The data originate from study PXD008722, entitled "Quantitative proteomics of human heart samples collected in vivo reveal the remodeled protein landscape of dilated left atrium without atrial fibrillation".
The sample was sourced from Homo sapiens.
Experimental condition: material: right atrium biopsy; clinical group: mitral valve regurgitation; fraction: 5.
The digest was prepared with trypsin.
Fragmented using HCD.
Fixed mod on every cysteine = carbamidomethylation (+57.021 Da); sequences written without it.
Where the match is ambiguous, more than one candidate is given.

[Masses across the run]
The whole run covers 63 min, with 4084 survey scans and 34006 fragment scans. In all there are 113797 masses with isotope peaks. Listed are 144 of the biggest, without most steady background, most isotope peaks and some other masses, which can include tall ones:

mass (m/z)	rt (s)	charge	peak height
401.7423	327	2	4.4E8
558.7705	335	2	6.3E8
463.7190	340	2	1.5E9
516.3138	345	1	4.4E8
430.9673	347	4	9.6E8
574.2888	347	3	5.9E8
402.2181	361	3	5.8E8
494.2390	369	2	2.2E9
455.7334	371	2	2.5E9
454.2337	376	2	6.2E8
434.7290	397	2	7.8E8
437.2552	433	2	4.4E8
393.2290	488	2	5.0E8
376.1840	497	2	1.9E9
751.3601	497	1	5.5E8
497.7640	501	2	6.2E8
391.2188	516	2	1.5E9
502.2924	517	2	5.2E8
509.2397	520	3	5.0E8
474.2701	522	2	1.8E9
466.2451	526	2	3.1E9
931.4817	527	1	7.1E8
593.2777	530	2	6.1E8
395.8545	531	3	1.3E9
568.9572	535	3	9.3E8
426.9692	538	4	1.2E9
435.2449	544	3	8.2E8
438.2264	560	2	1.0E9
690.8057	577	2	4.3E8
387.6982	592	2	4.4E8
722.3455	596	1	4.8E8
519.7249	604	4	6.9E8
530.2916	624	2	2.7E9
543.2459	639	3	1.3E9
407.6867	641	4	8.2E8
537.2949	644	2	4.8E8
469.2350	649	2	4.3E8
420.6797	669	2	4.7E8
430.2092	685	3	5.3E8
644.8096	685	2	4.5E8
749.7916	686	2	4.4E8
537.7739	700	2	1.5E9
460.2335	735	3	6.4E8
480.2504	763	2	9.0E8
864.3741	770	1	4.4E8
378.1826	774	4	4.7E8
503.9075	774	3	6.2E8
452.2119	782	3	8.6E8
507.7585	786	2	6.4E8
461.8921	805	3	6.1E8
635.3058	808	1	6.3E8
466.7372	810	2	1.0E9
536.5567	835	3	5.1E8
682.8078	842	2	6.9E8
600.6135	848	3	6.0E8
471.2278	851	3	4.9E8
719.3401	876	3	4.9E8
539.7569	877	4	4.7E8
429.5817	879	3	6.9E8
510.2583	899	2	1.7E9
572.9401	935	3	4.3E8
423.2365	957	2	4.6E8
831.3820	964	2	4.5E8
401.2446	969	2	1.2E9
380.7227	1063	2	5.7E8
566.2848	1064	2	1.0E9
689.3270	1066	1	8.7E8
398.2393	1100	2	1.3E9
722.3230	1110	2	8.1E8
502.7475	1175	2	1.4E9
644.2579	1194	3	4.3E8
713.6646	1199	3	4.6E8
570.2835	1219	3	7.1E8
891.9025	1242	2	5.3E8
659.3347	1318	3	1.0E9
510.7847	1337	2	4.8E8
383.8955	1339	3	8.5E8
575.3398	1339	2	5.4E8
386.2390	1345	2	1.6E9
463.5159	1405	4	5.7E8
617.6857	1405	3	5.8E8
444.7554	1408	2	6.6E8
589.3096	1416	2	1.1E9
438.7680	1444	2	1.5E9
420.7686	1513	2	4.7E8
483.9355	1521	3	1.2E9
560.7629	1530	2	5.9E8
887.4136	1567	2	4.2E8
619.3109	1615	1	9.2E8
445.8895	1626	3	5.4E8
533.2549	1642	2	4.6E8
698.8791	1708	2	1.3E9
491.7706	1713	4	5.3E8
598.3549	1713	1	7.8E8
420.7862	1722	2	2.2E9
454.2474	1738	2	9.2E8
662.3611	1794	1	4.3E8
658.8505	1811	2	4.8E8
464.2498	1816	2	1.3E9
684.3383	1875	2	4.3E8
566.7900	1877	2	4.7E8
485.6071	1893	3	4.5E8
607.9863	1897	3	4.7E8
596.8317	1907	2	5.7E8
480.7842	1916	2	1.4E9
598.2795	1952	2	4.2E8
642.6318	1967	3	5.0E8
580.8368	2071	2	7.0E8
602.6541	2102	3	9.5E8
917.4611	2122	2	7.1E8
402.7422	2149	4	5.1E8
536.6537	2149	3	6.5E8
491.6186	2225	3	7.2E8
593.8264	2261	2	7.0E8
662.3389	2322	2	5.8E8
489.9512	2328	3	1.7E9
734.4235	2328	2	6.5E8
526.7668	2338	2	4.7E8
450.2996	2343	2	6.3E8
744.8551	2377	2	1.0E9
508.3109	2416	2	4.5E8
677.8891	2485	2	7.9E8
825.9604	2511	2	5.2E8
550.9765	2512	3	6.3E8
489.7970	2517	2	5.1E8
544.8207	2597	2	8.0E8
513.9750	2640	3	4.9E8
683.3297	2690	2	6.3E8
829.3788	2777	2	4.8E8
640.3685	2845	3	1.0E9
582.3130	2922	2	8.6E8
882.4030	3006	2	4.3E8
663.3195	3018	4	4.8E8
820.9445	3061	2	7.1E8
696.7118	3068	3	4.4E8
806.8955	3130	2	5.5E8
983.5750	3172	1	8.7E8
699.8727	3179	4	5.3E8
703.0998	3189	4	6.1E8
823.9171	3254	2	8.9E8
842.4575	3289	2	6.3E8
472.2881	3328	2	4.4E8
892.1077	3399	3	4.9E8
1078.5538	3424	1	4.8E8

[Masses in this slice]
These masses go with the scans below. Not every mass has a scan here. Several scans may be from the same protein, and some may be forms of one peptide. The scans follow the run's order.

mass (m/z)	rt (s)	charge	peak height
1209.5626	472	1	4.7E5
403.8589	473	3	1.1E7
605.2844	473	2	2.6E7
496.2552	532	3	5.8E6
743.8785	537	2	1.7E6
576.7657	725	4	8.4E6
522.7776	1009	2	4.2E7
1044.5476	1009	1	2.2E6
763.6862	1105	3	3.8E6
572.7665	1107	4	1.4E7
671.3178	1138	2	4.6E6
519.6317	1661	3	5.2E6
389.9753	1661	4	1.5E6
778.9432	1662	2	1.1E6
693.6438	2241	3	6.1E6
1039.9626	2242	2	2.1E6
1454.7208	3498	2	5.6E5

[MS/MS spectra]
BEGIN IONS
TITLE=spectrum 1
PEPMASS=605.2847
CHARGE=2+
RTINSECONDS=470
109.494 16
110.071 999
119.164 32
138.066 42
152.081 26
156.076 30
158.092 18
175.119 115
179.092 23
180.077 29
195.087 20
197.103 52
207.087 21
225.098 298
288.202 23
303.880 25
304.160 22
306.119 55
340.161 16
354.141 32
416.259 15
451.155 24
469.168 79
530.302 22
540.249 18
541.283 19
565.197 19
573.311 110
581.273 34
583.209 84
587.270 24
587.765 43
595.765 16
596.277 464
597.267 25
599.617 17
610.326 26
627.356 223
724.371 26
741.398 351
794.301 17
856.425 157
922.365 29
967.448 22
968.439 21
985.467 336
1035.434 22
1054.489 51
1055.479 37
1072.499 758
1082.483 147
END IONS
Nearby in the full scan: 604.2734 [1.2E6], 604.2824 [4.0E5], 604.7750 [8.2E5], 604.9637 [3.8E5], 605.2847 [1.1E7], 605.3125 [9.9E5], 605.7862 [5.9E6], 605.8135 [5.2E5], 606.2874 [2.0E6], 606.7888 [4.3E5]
Interpreted peaks: y1 175.12 | y2 288.20 | y3 416.26 | y4 530.30 | y5 627.36 | y6 741.40 | y7 856.43 | y8 985.47 | y9 1072.50 | b2 225.10 | b3 354.14 | b4 469.17 | b5 583.21 | b7 794.30 | b8 922.37 | y1-NH3 158.09 | y5-NH3 610.33 | y6-NH3 724.37 | y8-H2O 967.45 | y8-NH3 968.44 | y9-H2O 1054.49 | y9-NH3 1055.48 | b2-H2O 207.09 | b4-H2O 451.16 | b5-H2O 565.20 | a2 197.10 | precursor-H2O 2+ 596.28 | internal PNQ 340.16 | immonium H 110.07
Call: HSEDNPNQIR, probability 0.99
From: Dystrophin (DMD, P11532)

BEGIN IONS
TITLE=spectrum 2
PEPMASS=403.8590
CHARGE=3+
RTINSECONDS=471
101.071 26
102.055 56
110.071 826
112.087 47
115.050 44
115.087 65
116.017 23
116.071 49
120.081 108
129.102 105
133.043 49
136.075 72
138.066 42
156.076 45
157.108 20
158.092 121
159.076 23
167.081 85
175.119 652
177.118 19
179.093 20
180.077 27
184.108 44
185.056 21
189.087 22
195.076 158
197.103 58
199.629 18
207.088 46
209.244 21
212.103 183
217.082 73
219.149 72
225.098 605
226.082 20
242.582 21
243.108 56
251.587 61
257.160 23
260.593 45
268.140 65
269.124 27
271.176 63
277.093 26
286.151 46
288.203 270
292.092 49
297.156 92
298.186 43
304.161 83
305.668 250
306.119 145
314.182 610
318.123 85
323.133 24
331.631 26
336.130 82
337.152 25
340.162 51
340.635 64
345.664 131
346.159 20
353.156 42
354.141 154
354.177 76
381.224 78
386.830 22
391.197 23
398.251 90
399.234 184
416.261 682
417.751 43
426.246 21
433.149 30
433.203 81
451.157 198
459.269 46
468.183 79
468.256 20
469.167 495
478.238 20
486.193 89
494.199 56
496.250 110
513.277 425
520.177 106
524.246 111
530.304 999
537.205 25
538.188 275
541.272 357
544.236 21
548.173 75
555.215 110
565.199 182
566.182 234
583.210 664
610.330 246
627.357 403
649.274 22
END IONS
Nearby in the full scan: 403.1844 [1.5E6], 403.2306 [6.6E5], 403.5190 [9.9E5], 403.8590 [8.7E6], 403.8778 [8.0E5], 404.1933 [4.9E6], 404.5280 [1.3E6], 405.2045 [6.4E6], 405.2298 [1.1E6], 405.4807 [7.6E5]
The same neutral mass as scan 1, at another charge and at about the same time. The peaks in common include scan 1's b3, b4, b5, y1, y2, y3, y4 and y5.
Interpreted peaks: y1 175.12 | y2 288.20 | y3 416.26 | y4 530.30 | y5 627.36 | y5 2+ 314.18 | b2 225.10 | b3 354.14 | b4 469.17 | b5 583.21 | b6 2+ 340.64 | y1-H2O 157.11 | y1-NH3 158.09 | y2-NH3 271.18 | y3-H2O 398.25 | y3-NH3 399.23 | y4-NH3 513.28 | y5-NH3 610.33 | y5-NH3 2+ 305.67 | b2-H2O 207.09 | b3-H2O 336.13 | b4-H2O 451.16 | b4-H2O 2+ 226.08 | b5-H2O 565.20 | b5-NH3 566.18 | b6-H2O 2+ 331.63 | a2 197.10 | a5 555.22 | internal NP-CO 184.11 | internal SE-CO 189.09 | internal NP 212.10 | internal SE 217.08 | internal NQ 243.11 | internal PNQ 340.16 | immonium Q 101.07 | immonium E 102.06 | immonium H 110.07 | immonium R-NH3 112.09
Call: HSEDNPNQIR, probability 0.99
From: Dystrophin (DMD, P11532)

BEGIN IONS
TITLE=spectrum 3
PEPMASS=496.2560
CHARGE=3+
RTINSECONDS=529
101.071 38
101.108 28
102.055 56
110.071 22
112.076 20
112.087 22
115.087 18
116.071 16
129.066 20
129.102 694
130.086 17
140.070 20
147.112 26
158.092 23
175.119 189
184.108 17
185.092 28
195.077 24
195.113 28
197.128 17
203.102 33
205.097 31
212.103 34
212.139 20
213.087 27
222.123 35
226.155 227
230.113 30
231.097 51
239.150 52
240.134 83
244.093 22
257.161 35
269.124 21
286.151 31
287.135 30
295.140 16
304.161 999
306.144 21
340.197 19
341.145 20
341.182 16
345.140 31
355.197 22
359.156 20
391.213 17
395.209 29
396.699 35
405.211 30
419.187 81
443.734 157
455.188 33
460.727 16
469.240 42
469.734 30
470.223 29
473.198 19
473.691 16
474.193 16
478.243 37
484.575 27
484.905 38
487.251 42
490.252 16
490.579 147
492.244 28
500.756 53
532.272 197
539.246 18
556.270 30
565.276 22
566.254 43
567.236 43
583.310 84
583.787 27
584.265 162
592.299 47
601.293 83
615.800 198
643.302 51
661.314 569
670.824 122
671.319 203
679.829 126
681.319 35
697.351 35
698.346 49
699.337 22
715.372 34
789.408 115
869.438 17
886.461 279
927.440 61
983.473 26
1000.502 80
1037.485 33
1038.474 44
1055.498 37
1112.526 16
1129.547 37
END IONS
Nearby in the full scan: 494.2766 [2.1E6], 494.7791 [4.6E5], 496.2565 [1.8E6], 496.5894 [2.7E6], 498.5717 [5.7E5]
Interpreted peaks: y1 175.12 | y2 304.16 | y3 419.19 | y4 532.27 | y5 661.31 | y6 789.41 | y6 2+ 395.21 | y7 886.46 | y7 2+ 443.73 | y8 1000.50 | y8 2+ 500.76 | y9 1129.55 | y9 2+ 565.28 | y10 2+ 615.80 | y11 2+ 679.83 | b2 257.16 | b4 487.25 | b5 601.29 | b6 698.35 | b8 2+ 478.24 | b10 2+ 592.30 | y1-NH3 158.09 | y2-H2O 286.15 | y2-NH3 287.14 | y5-H2O 643.30 | y7-NH3 869.44 | y8-NH3 983.47 | y8-NH3 2+ 492.24 | y9-NH3 1112.53 | y9-H2O 2+ 556.27 | y11-H2O 2+ 670.82 | y11-NH3 2+ 671.32 | b2-H2O 239.15 | b2-NH3 240.13 | b3-H2O 340.20 | b3-NH3 341.18 | b4-H2O 469.24 | b4-NH3 470.22 | b5-NH3 584.27 | b6-NH3 681.32 | b7-NH3 2+ 405.21 | b8-NH3 2+ 469.73 | b10-NH3 2+ 583.79 | a1 101.11 | precursor-H2O 3+ 490.25 | precursor-NH3 3+ 490.58 | internal NP-CO 184.11 | internal TE-CO 203.10 | internal NP 212.10 | internal TE-H2O 213.09 | internal PK 226.16 | internal QT 230.11 | internal TE 231.10 | internal EN 244.09 | internal ENP 341.15 | internal TEN 345.14 | internal PKE 355.20 | internal QTE 359.16 | internal QTEN 473.20 | internal PKELD 583.31 | immonium Q 101.07 | immonium E 102.06 | immonium R-NH3 112.09
Call: KQTENPKELDER, probability 0.99
From: Dystrophin (DMD, P11532)

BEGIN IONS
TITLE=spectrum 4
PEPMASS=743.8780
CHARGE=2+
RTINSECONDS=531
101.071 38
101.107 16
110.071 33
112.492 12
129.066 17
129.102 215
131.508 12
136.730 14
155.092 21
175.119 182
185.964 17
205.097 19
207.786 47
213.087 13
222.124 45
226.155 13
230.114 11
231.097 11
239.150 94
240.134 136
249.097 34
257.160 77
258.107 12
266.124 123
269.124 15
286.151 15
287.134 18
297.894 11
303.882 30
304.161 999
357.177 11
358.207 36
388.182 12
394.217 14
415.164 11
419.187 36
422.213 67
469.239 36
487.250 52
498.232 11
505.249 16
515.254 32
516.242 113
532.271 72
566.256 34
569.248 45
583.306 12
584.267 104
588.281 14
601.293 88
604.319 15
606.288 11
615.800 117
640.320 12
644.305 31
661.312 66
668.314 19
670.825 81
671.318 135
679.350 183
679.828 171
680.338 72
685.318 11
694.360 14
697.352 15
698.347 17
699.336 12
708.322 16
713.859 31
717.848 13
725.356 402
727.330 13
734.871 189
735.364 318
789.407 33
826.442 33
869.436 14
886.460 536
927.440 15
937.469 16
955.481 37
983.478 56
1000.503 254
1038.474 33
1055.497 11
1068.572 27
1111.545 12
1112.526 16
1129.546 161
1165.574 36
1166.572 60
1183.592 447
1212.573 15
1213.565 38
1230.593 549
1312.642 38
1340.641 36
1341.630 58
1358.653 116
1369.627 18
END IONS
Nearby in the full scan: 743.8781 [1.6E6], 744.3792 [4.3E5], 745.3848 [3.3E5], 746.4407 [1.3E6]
The same neutral mass as scan 3, in a different charge state and at about the same time. The peaks in common include scan 3's y4, y5, y6, y7, y8, y9, y10 2+ and y11 2+.
Interpreted peaks: y1 175.12 | y2 304.16 | y3 419.19 | y4 532.27 | y5 661.31 | y6 789.41 | y7 886.46 | y8 1000.50 | y9 1129.55 | y10 1230.59 | y10 2+ 615.80 | y11 1358.65 | y11 2+ 679.83 | b2 257.16 | b3 358.21 | b4 487.25 | b5 601.29 | b6 698.35 | b7 826.44 | b8 955.48 | b9 1068.57 | b10 1183.59 | b11 1312.64 | y2-H2O 286.15 | y2-NH3 287.13 | y7-NH3 869.44 | y8-NH3 983.48 | y9-H2O 1111.55 | y9-NH3 1112.53 | y10-H2O 1212.57 | y10-NH3 1213.57 | y11-H2O 1340.64 | y11-NH3 1341.63 | y11-H2O 2+ 670.83 | y11-NH3 2+ 671.32 | b2-H2O 239.15 | b2-NH3 240.13 | b4-H2O 469.24 | b5-NH3 584.27 | b6-H2O 680.34 | b8-H2O 937.47 | b10-H2O 1165.57 | b10-NH3 1166.57 | a1 101.11 | precursor-H2O 2+ 734.87 | precursor-NH3 2+ 735.36 | internal TE-H2O 213.09 | internal PK 226.16 | internal QT 230.11 | internal TE 231.10 | internal PKELD 583.31 | immonium Q 101.07
Call: KQTENPKELDER, probability 0.99
From: Dystrophin (DMD, P11532)

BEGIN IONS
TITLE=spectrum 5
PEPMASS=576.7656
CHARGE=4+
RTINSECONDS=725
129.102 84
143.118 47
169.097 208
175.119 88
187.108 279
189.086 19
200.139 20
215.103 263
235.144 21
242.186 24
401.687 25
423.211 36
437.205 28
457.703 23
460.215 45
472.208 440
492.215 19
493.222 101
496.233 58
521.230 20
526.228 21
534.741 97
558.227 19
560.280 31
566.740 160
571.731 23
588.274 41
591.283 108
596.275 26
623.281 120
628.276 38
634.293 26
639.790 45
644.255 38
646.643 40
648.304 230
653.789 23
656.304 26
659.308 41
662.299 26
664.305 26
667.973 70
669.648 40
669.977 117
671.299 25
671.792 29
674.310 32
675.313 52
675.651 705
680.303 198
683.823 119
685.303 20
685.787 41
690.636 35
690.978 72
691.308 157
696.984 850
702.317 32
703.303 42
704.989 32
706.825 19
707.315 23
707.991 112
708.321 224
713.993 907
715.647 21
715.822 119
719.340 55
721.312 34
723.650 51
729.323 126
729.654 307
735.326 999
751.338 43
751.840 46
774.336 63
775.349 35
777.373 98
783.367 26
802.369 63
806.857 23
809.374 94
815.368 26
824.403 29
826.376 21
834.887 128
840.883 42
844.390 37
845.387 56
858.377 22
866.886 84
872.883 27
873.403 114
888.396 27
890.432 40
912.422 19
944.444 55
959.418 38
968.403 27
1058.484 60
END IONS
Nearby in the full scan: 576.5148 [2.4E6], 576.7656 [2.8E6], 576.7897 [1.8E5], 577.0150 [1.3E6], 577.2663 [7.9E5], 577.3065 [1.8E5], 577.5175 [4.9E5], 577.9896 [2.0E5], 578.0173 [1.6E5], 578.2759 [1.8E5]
Interpreted peaks: y1 175.12 | y3 472.21 | y5 644.26 | y7 2+ 457.70 | y8 2+ 493.22 | y9 2+ 566.74 | y10 2+ 623.28 | y11 2+ 680.30 | y12 2+ 715.82 | y13 2+ 751.34 | y14 2+ 815.37 | y15 2+ 872.88 | y16 3+ 634.29 | y17 3+ 667.97 | y18 3+ 696.98 | y19 3+ 735.33 | b2 215.10 | b6 674.31 | b7 802.37 | b7 2+ 401.69 | b8 873.40 | b8 2+ 437.21 | b9 944.44 | b10 1058.48 | y8-NH3 968.40 | y9-CH4SO 2+ 534.74 | y9-NH3 2+ 558.23 | y10-CH4SO 2+ 591.28 | y11-CH4SO 2+ 648.30 | y11-H2O 2+ 671.30 | y11-NH3 2+ 671.79 | y12-CH4SO 2+ 683.82 | y12-NH3 2+ 707.32 | y13-CH4SO 2+ 719.34 | y14-CH4SO 2+ 783.37 | y14-NH3 2+ 806.86 | y15-CH4SO 2+ 840.88 | b6-H2O 656.30 | b10-NH3 2+ 521.23 | a2 187.11 | internal ST 189.09 | internal DSTR 460.22 | b6 M+1 675.31 | y13 2+ M+1 751.84
Call: VDSTRDQAANLM[Oxidation]ANRGDHCR with an M+1 precursor, probability 0.99
From: Dystrophin (DMD, P11532)

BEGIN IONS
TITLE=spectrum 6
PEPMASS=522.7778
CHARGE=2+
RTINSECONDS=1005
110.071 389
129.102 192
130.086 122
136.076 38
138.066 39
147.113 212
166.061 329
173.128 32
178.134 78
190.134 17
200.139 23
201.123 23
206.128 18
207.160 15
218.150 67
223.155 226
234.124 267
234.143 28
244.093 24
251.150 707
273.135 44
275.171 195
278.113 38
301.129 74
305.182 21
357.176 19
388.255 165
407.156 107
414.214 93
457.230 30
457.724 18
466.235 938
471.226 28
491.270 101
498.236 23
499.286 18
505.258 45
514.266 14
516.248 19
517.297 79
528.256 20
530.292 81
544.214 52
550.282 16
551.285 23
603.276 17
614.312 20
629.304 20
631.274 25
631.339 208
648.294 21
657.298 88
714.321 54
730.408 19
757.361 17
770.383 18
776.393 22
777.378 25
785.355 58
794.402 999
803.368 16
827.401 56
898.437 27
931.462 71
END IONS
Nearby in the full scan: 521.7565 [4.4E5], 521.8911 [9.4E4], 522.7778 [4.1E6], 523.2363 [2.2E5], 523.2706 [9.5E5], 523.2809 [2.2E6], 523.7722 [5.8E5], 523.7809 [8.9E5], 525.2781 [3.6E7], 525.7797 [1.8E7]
Interpreted peaks: y1 147.11 | y2 218.15 | y3 275.17 | y4 388.26 | y5 517.30 | y6 631.34 | y7 794.40 | y8 931.46 | y8 2+ 466.24 | b2 251.15 | b3 414.21 | b4 528.26 | b5 657.30 | b6 770.38 | b7 827.40 | b8 898.44 | y1-H2O 129.10 | y1-NH3 130.09 | y2-H2O 200.14 | y2-NH3 201.12 | y5-H2O 499.29 | y6-NH3 614.31 | y7-H2O 776.39 | y7-NH3 777.38 | y8-H2O 2+ 457.23 | y8-NH3 2+ 457.72 | a2 223.16 | a5 629.30 | precursor-NH3 2+ 514.27 | internal NE 244.09 | internal HY-CO 273.14 | internal YN 278.11 | internal HY 301.13 | internal NEL 357.18 | internal YNE 407.16 | internal HYNE 544.21 | immonium H 110.07 | immonium Y 136.08
Call: LHYNELGAK, probability 0.99
From: Dystrophin (DMD, P11532)

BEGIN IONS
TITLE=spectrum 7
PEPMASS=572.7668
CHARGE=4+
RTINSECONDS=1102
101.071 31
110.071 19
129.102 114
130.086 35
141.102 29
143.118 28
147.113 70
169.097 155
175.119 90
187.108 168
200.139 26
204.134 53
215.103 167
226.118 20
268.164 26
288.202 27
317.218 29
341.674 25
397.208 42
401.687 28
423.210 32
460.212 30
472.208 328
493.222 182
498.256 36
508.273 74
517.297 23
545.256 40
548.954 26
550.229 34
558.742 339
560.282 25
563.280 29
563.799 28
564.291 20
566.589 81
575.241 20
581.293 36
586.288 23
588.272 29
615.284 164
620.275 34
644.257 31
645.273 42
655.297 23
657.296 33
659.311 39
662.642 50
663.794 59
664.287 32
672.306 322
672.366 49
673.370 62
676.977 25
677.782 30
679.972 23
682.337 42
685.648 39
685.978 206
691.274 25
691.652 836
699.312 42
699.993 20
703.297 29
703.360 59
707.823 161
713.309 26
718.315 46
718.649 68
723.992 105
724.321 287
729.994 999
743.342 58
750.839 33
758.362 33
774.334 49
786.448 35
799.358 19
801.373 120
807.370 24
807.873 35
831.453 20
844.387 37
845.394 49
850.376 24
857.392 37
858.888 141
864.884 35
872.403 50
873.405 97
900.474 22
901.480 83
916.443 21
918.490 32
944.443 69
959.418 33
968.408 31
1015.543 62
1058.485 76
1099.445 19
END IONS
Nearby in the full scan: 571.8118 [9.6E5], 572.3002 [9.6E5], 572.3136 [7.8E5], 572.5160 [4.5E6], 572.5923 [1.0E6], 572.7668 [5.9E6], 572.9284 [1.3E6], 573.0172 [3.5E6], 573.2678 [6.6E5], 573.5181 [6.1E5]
Interpreted peaks: y1 175.12 | y3 472.21 | y5 644.26 | y8 2+ 493.22 | y9 2+ 558.74 | y10 2+ 615.28 | y11 2+ 672.31 | y12 2+ 707.82 | y13 2+ 743.34 | y14 2+ 807.37 | y15 2+ 864.88 | y17 3+ 662.64 | y18 3+ 691.65 | y19 3+ 729.99 | b2 215.10 | b7 2+ 401.69 | b8 873.41 | b9 944.44 | b10 1058.49 | b11 2+ 586.29 | y8-NH3 968.41 | y9-NH3 1099.45 | y9-NH3 2+ 550.23 | y11-NH3 2+ 663.79 | y12-NH3 2+ 699.31 | a2 187.11 | a9 916.44 | internal DSTR 460.21 | immonium Q 101.07 | immonium H 110.07 | y14 2+ M+1 807.87
Call: VDSTRDQAANLMANRGDHCR with an M+1 precursor, probability 0.99
From: Dystrophin (DMD, P11532)

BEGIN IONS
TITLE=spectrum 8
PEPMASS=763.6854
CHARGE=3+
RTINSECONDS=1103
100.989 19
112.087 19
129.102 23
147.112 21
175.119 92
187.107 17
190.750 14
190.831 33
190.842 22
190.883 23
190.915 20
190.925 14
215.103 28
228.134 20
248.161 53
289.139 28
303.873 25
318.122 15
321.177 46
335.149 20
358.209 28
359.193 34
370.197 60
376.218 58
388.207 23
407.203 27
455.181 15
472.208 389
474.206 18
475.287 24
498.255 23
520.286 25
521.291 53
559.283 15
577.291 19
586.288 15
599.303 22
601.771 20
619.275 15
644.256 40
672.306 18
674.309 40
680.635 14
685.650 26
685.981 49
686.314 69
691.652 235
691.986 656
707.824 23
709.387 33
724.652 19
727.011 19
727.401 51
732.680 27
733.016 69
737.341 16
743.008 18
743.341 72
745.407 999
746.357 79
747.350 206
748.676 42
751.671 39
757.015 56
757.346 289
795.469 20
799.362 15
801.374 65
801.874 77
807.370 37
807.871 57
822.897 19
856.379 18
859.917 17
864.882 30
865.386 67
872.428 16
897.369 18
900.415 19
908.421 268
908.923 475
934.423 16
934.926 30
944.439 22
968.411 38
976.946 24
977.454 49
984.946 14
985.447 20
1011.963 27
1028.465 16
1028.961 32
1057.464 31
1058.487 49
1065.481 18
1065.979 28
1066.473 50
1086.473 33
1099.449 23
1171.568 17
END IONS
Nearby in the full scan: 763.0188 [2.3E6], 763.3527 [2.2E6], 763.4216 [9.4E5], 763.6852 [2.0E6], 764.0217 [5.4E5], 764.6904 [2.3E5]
Interpreted peaks: y1 175.12 | y2 335.15 | y3 472.21 | y5 644.26 | y11 2+ 672.31 | y12 2+ 707.82 | y13 2+ 743.34 | y14 2+ 807.37 | y15 2+ 864.88 | y18 3+ 691.65 | b2 215.10 | b5 559.28 | b6 674.31 | b9 944.44 | b10 1058.49 | b11 1171.57 | b11 2+ 586.29 | b17 2+ 908.42 | b18 2+ 976.95 | y2-NH3 318.12 | y3-NH3 455.18 | y7-NH3 897.37 | y8-NH3 968.41 | y9-NH3 1099.45 | y16-NH3 2+ 934.42 | y17-NH3 2+ 984.95 | y18-NH3 2+ 1028.47 | b8-NH3 856.38 | a2 187.11 | precursor-H2O 3+ 757.02 | precursor-NH3 3+ 757.35 | immonium R-NH3 112.09 | y18 3+ M+1 691.99 | y14 2+ M+1 807.87 | y15 2+ M+1 865.39 | b17 2+ M+1 908.92 | y16-NH3 2+ M+1 934.93 | b18 2+ M+1 977.45 | y17-NH3 2+ M+1 985.45 | y18-NH3 2+ M+1 1028.96
Call: VDSTRDQAANLMANRGDHCR with an M+2 precursor, probability 0.99
From: Dystrophin (DMD, P11532)

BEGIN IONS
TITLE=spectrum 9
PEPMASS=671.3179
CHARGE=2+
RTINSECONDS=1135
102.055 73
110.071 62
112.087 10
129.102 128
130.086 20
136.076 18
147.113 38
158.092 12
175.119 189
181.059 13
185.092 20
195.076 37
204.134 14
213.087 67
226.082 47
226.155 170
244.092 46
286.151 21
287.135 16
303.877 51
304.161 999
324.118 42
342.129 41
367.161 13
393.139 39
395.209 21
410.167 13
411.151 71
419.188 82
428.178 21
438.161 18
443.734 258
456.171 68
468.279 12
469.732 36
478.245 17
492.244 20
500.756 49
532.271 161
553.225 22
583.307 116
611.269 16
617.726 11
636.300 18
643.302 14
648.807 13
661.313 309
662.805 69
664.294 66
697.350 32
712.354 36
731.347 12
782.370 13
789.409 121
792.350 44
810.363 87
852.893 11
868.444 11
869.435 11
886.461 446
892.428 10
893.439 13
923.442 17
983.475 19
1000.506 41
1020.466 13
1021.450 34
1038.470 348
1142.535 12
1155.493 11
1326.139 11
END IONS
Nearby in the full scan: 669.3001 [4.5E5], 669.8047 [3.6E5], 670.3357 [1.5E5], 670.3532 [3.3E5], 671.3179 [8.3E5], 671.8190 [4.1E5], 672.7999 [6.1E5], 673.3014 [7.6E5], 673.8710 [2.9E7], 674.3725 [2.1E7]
Relative to scan 4, the neutral mass is about 145.12 Da lighter. Shared peaks include scan 4's y1, y2, y3, y4, y5, y6, y7 and y8. Moved by the same mass: that scan's b3 to 213.09 (b2 here), b4 to 342.13 (b3 here), b5 to 456.17 (b4 here), b6 to 553.23 (b5 here), b8 to 810.36 (b7 here).
Interpreted peaks: y1 175.12 | y2 304.16 | y3 419.19 | y4 532.27 | y5 661.31 | y6 789.41 | y6 2+ 395.21 | y7 886.46 | y7 2+ 443.73 | y8 1000.51 | y8 2+ 500.76 | b2 213.09 | b3 342.13 | b4 456.17 | b5 553.23 | b7 810.36 | b8 923.44 | b9 1038.47 | y1-NH3 158.09 | y2-H2O 286.15 | y2-NH3 287.14 | y5-H2O 643.30 | y7-H2O 868.44 | y7-NH3 869.44 | y8-NH3 983.48 | y8-NH3 2+ 492.24 | b2-H2O 195.08 | b3-H2O 324.12 | b4-H2O 438.16 | b6-NH3 664.29 | b7-H2O 792.35 | b9-H2O 1020.47 | b9-NH3 1021.45 | a2 185.09 | a4 428.18 | a7 782.37 | precursor-NH3 2+ 662.81 | internal EN-H2O 226.08 | internal PK 226.16 | internal EN 244.09 | internal PKEL 468.28 | internal PKELD 583.31 | internal PKELDE 712.35 | immonium E 102.06 | immonium R-NH3 112.09
Call: [Gln->pyro-Glu]-QTENPKELDER, probability 0.99
From: Dystrophin (DMD, P11532)

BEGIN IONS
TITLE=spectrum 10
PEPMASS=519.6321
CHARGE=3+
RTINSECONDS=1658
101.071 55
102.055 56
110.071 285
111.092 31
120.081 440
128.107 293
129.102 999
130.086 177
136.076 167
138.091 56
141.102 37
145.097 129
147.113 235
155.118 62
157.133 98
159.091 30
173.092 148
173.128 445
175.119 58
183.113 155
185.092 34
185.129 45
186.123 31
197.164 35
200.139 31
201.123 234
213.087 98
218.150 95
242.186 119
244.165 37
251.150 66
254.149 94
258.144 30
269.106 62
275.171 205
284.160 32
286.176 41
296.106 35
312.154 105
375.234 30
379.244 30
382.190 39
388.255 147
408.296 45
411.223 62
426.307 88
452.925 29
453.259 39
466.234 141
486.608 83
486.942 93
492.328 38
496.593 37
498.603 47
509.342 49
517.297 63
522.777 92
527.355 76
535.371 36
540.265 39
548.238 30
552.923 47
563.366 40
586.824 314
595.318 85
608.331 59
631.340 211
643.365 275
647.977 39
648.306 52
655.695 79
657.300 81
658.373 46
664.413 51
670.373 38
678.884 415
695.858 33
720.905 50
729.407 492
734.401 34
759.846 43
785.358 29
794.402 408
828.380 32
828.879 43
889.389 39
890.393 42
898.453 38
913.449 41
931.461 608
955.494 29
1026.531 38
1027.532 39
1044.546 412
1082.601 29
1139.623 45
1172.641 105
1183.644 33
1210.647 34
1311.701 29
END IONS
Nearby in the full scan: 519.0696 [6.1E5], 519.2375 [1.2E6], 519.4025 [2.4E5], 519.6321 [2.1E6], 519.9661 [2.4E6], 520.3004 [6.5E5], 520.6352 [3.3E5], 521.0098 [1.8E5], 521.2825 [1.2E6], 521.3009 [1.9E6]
Against scan 6, this peptide measures about 512.33 Da heavier. The peaks in common include that scan's y2, y3, y4, y5, y6, y7, y8 and y8 2+.
Interpreted peaks: y1 147.11 | y2 218.15 | y3 275.17 | y3 2+ 138.09 | y4 388.26 | y5 517.30 | y6 631.34 | y7 794.40 | y8 931.46 | y8 2+ 466.23 | y9 1044.55 | y9 2+ 522.78 | y10 1172.64 | y10 2+ 586.82 | y11 2+ 643.37 | y12 2+ 678.88 | y12 3+ 452.93 | y13 2+ 729.41 | y13 3+ 486.61 | b2 201.12 | b12 2+ 670.37 | y1-H2O 129.10 | y1-NH3 130.09 | y2-H2O 200.14 | y3-NH3 258.14 | y8-H2O 913.45 | y9-H2O 1026.53 | b2-H2O 183.11 | b3-H2O 254.15 | a2 173.13 | a3 244.17 | internal TA-CO 145.10 | internal AL-CO 157.13 | internal TA 173.09 | internal AL 185.13 | internal LK 242.19 | internal LH 251.15 | internal TAL 286.18 | internal KLH 379.24 | internal ALKL 426.31 | internal LKLH 492.33 | immonium E 102.06 | immonium H 110.07 | immonium Y 136.08 | y12 3+ M+1 453.26 | y13 3+ M+1 486.94 | y9-H2O M+1 1027.53
Call: VTALKLHYNELGAK, probability 0.99
From: Dystrophin (DMD, P11532)

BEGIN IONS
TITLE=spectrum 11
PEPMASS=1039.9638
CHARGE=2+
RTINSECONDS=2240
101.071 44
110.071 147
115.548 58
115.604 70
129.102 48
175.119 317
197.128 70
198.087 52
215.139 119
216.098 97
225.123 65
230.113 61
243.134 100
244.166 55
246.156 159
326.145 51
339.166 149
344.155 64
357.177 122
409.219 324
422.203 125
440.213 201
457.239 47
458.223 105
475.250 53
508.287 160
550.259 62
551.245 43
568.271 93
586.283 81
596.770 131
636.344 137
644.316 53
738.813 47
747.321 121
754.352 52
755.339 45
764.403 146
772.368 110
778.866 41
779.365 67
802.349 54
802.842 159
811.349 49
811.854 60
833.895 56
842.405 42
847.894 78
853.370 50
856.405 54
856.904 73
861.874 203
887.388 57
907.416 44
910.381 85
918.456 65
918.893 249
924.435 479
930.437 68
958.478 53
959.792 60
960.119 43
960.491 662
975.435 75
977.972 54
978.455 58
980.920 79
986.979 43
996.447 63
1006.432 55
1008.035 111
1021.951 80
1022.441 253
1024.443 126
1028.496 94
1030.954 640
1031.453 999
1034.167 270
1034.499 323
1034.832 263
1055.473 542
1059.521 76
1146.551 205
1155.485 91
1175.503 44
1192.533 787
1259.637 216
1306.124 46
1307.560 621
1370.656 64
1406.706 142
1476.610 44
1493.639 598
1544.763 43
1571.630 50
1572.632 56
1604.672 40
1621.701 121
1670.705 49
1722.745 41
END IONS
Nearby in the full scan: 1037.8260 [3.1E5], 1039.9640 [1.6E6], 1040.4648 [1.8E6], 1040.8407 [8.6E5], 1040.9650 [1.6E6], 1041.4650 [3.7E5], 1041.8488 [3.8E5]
Interpreted peaks: y1 175.12 | y2 246.16 | y3 409.22 | y4 508.29 | y5 636.34 | y6 764.40 | y7 924.44 | y8 1055.47 | y9 1192.53 | y9 2+ 596.77 | y10 1307.56 | y11 1493.64 | y11 2+ 747.32 | y12 1621.70 | y12 2+ 811.35 | y13 1722.75 | y13 2+ 861.87 | y14 2+ 918.89 | y15 2+ 975.44 | b2 243.13 | b3 357.18 | b4 458.22 | b5 586.28 | b6 772.37 | b7 887.39 | b8 1024.44 | b9 1155.49 | b12 1571.63 | b13 1670.71 | y7-NH3 907.42 | y9-NH3 1175.50 | y11-NH3 1476.61 | y11-NH3 2+ 738.81 | y12-NH3 1604.67 | y12-H2O 2+ 802.35 | y12-NH3 2+ 802.84 | y13-NH3 2+ 853.37 | y14-NH3 2+ 910.38 | b2-H2O 225.12 | b3-H2O 339.17 | b4-H2O 440.21 | b5-H2O 568.27 | b6-H2O 754.35 | b6-NH3 755.34 | b8-H2O 1006.43 | a2 215.14 | a8 996.45 | precursor-H2O 2+ 1030.95 | precursor-NH3 2+ 1031.45 | internal NT-H2O 198.09 | internal NT 216.10 | internal TQ 230.11 | internal NTQ-H2O 326.15 | internal NTQ 344.16 | internal LNTQ 457.24 | immonium Q 101.07 | immonium H 110.07 | y12 2+ M+1 811.85 | b12 M+1 1572.63
Call: ELNTQWDHMCQQVYAR, probability 0.99
From: Dystrophin (DMD, P11532)

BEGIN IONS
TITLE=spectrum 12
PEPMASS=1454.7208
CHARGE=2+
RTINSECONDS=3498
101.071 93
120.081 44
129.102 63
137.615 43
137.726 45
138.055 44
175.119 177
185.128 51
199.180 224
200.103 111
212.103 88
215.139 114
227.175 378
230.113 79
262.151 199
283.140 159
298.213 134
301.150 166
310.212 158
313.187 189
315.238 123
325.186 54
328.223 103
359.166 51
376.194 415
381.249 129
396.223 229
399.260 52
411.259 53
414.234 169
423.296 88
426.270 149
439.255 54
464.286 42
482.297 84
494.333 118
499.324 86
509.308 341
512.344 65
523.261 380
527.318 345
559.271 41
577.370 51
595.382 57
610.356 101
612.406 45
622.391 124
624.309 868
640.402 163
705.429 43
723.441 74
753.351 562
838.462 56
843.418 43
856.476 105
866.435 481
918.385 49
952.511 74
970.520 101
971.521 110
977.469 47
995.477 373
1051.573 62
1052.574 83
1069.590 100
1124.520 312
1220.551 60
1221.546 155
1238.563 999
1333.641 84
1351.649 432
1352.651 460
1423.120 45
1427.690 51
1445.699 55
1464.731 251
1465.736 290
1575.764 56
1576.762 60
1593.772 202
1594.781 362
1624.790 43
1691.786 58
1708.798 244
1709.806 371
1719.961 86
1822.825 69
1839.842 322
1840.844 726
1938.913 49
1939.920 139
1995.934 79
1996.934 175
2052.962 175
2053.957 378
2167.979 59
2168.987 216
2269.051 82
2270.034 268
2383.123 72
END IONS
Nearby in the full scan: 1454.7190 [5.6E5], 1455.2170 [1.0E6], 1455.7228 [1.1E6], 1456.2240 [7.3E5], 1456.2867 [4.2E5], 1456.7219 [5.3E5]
Interpreted peaks: y1 175.12 | y2 262.15 | y3 376.19 | y4 523.26 | y5 624.31 | y6 753.35 | y7 866.44 | y8 995.48 | y9 1124.52 | y10 1238.56 | y11 1351.65 | y12 1464.73 | y13 1593.77 | y14 1708.80 | y15 1839.84 | y16 1938.91 | y17 1995.93 | y18 2052.96 | y19 2167.98 | b2 227.18 | b3 298.21 | b4 426.27 | b5 527.32 | b6 640.40 | b8 856.48 | b10 970.52 | b11 1069.59 | y3-NH3 359.17 | y8-H2O 977.47 | y10-H2O 1220.55 | y10-NH3 1221.55 | y11-H2O 1333.64 | y13-H2O 1575.76 | y14-NH3 1691.79 | y15-NH3 1822.83 | b5-H2O 509.31 | b6-H2O 622.39 | b7-H2O 723.44 | b8-H2O 838.46 | b10-H2O 952.51 | b11-H2O 1051.57 | a2 199.18 | a5 499.32 | a6 612.41 | precursor-H2O 2+ 1445.70 | internal LA 185.13 | internal AQ 200.10 | internal QT-H2O 212.10 | internal TL 215.14 | internal QT 230.11 | internal AQT-H2O 283.14 | internal AQT 301.15 | internal LAQ 313.19 | internal LAQT 414.23 | immonium Q 101.07 | immonium F 120.08 | b10 M+1 971.52 | y11 M+1 1352.65 | y12 M+1 1465.74 | y13-H2O M+1 1576.76 | y13 M+1 1594.78 | y14 M+1 1709.81 | y17 M+1 1996.93 | y18 M+1 2053.96
Call: ILAQTLTDGGVMDELINEELETFNSR, probability 0.99
From: Dystrophin (DMD, P11532)

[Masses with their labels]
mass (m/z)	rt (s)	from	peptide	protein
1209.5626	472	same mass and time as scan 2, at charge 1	HSEDNPNQIR	DMD
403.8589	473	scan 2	HSEDNPNQIR	DMD
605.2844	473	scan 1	HSEDNPNQIR	DMD
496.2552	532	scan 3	KQTENPKELDER	DMD
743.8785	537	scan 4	KQTENPKELDER	DMD
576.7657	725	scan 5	VDSTRDQAANLM[Oxidation]ANRGDHCR with an M+1 precursor	DMD
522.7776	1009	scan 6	LHYNELGAK	DMD
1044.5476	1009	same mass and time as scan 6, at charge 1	LHYNELGAK	DMD
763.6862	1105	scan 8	VDSTRDQAANLMANRGDHCR with an M+2 precursor	DMD
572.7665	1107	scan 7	VDSTRDQAANLMANRGDHCR with an M+1 precursor	DMD
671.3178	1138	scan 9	[Gln->pyro-Glu]-QTENPKELDER	DMD
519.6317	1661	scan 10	VTALKLHYNELGAK	DMD
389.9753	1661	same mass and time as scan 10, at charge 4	VTALKLHYNELGAK	DMD
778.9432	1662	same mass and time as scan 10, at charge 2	VTALKLHYNELGAK	DMD
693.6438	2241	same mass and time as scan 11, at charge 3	ELNTQWDHMCQQVYAR	DMD
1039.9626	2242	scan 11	ELNTQWDHMCQQVYAR	DMD
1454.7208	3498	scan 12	ILAQTLTDGGVMDELINEELETFNSR	DMD

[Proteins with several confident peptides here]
- Scans 1, 2, 3, 4, 5, 6, 7, 8, 9, 10, 11 and 12: 8 peptides of Dystrophin (DMD, P11532). These scans cover residues 1133-1148, 1315-1350, 1533-1558 and 1731-1750 of its 3685 residues.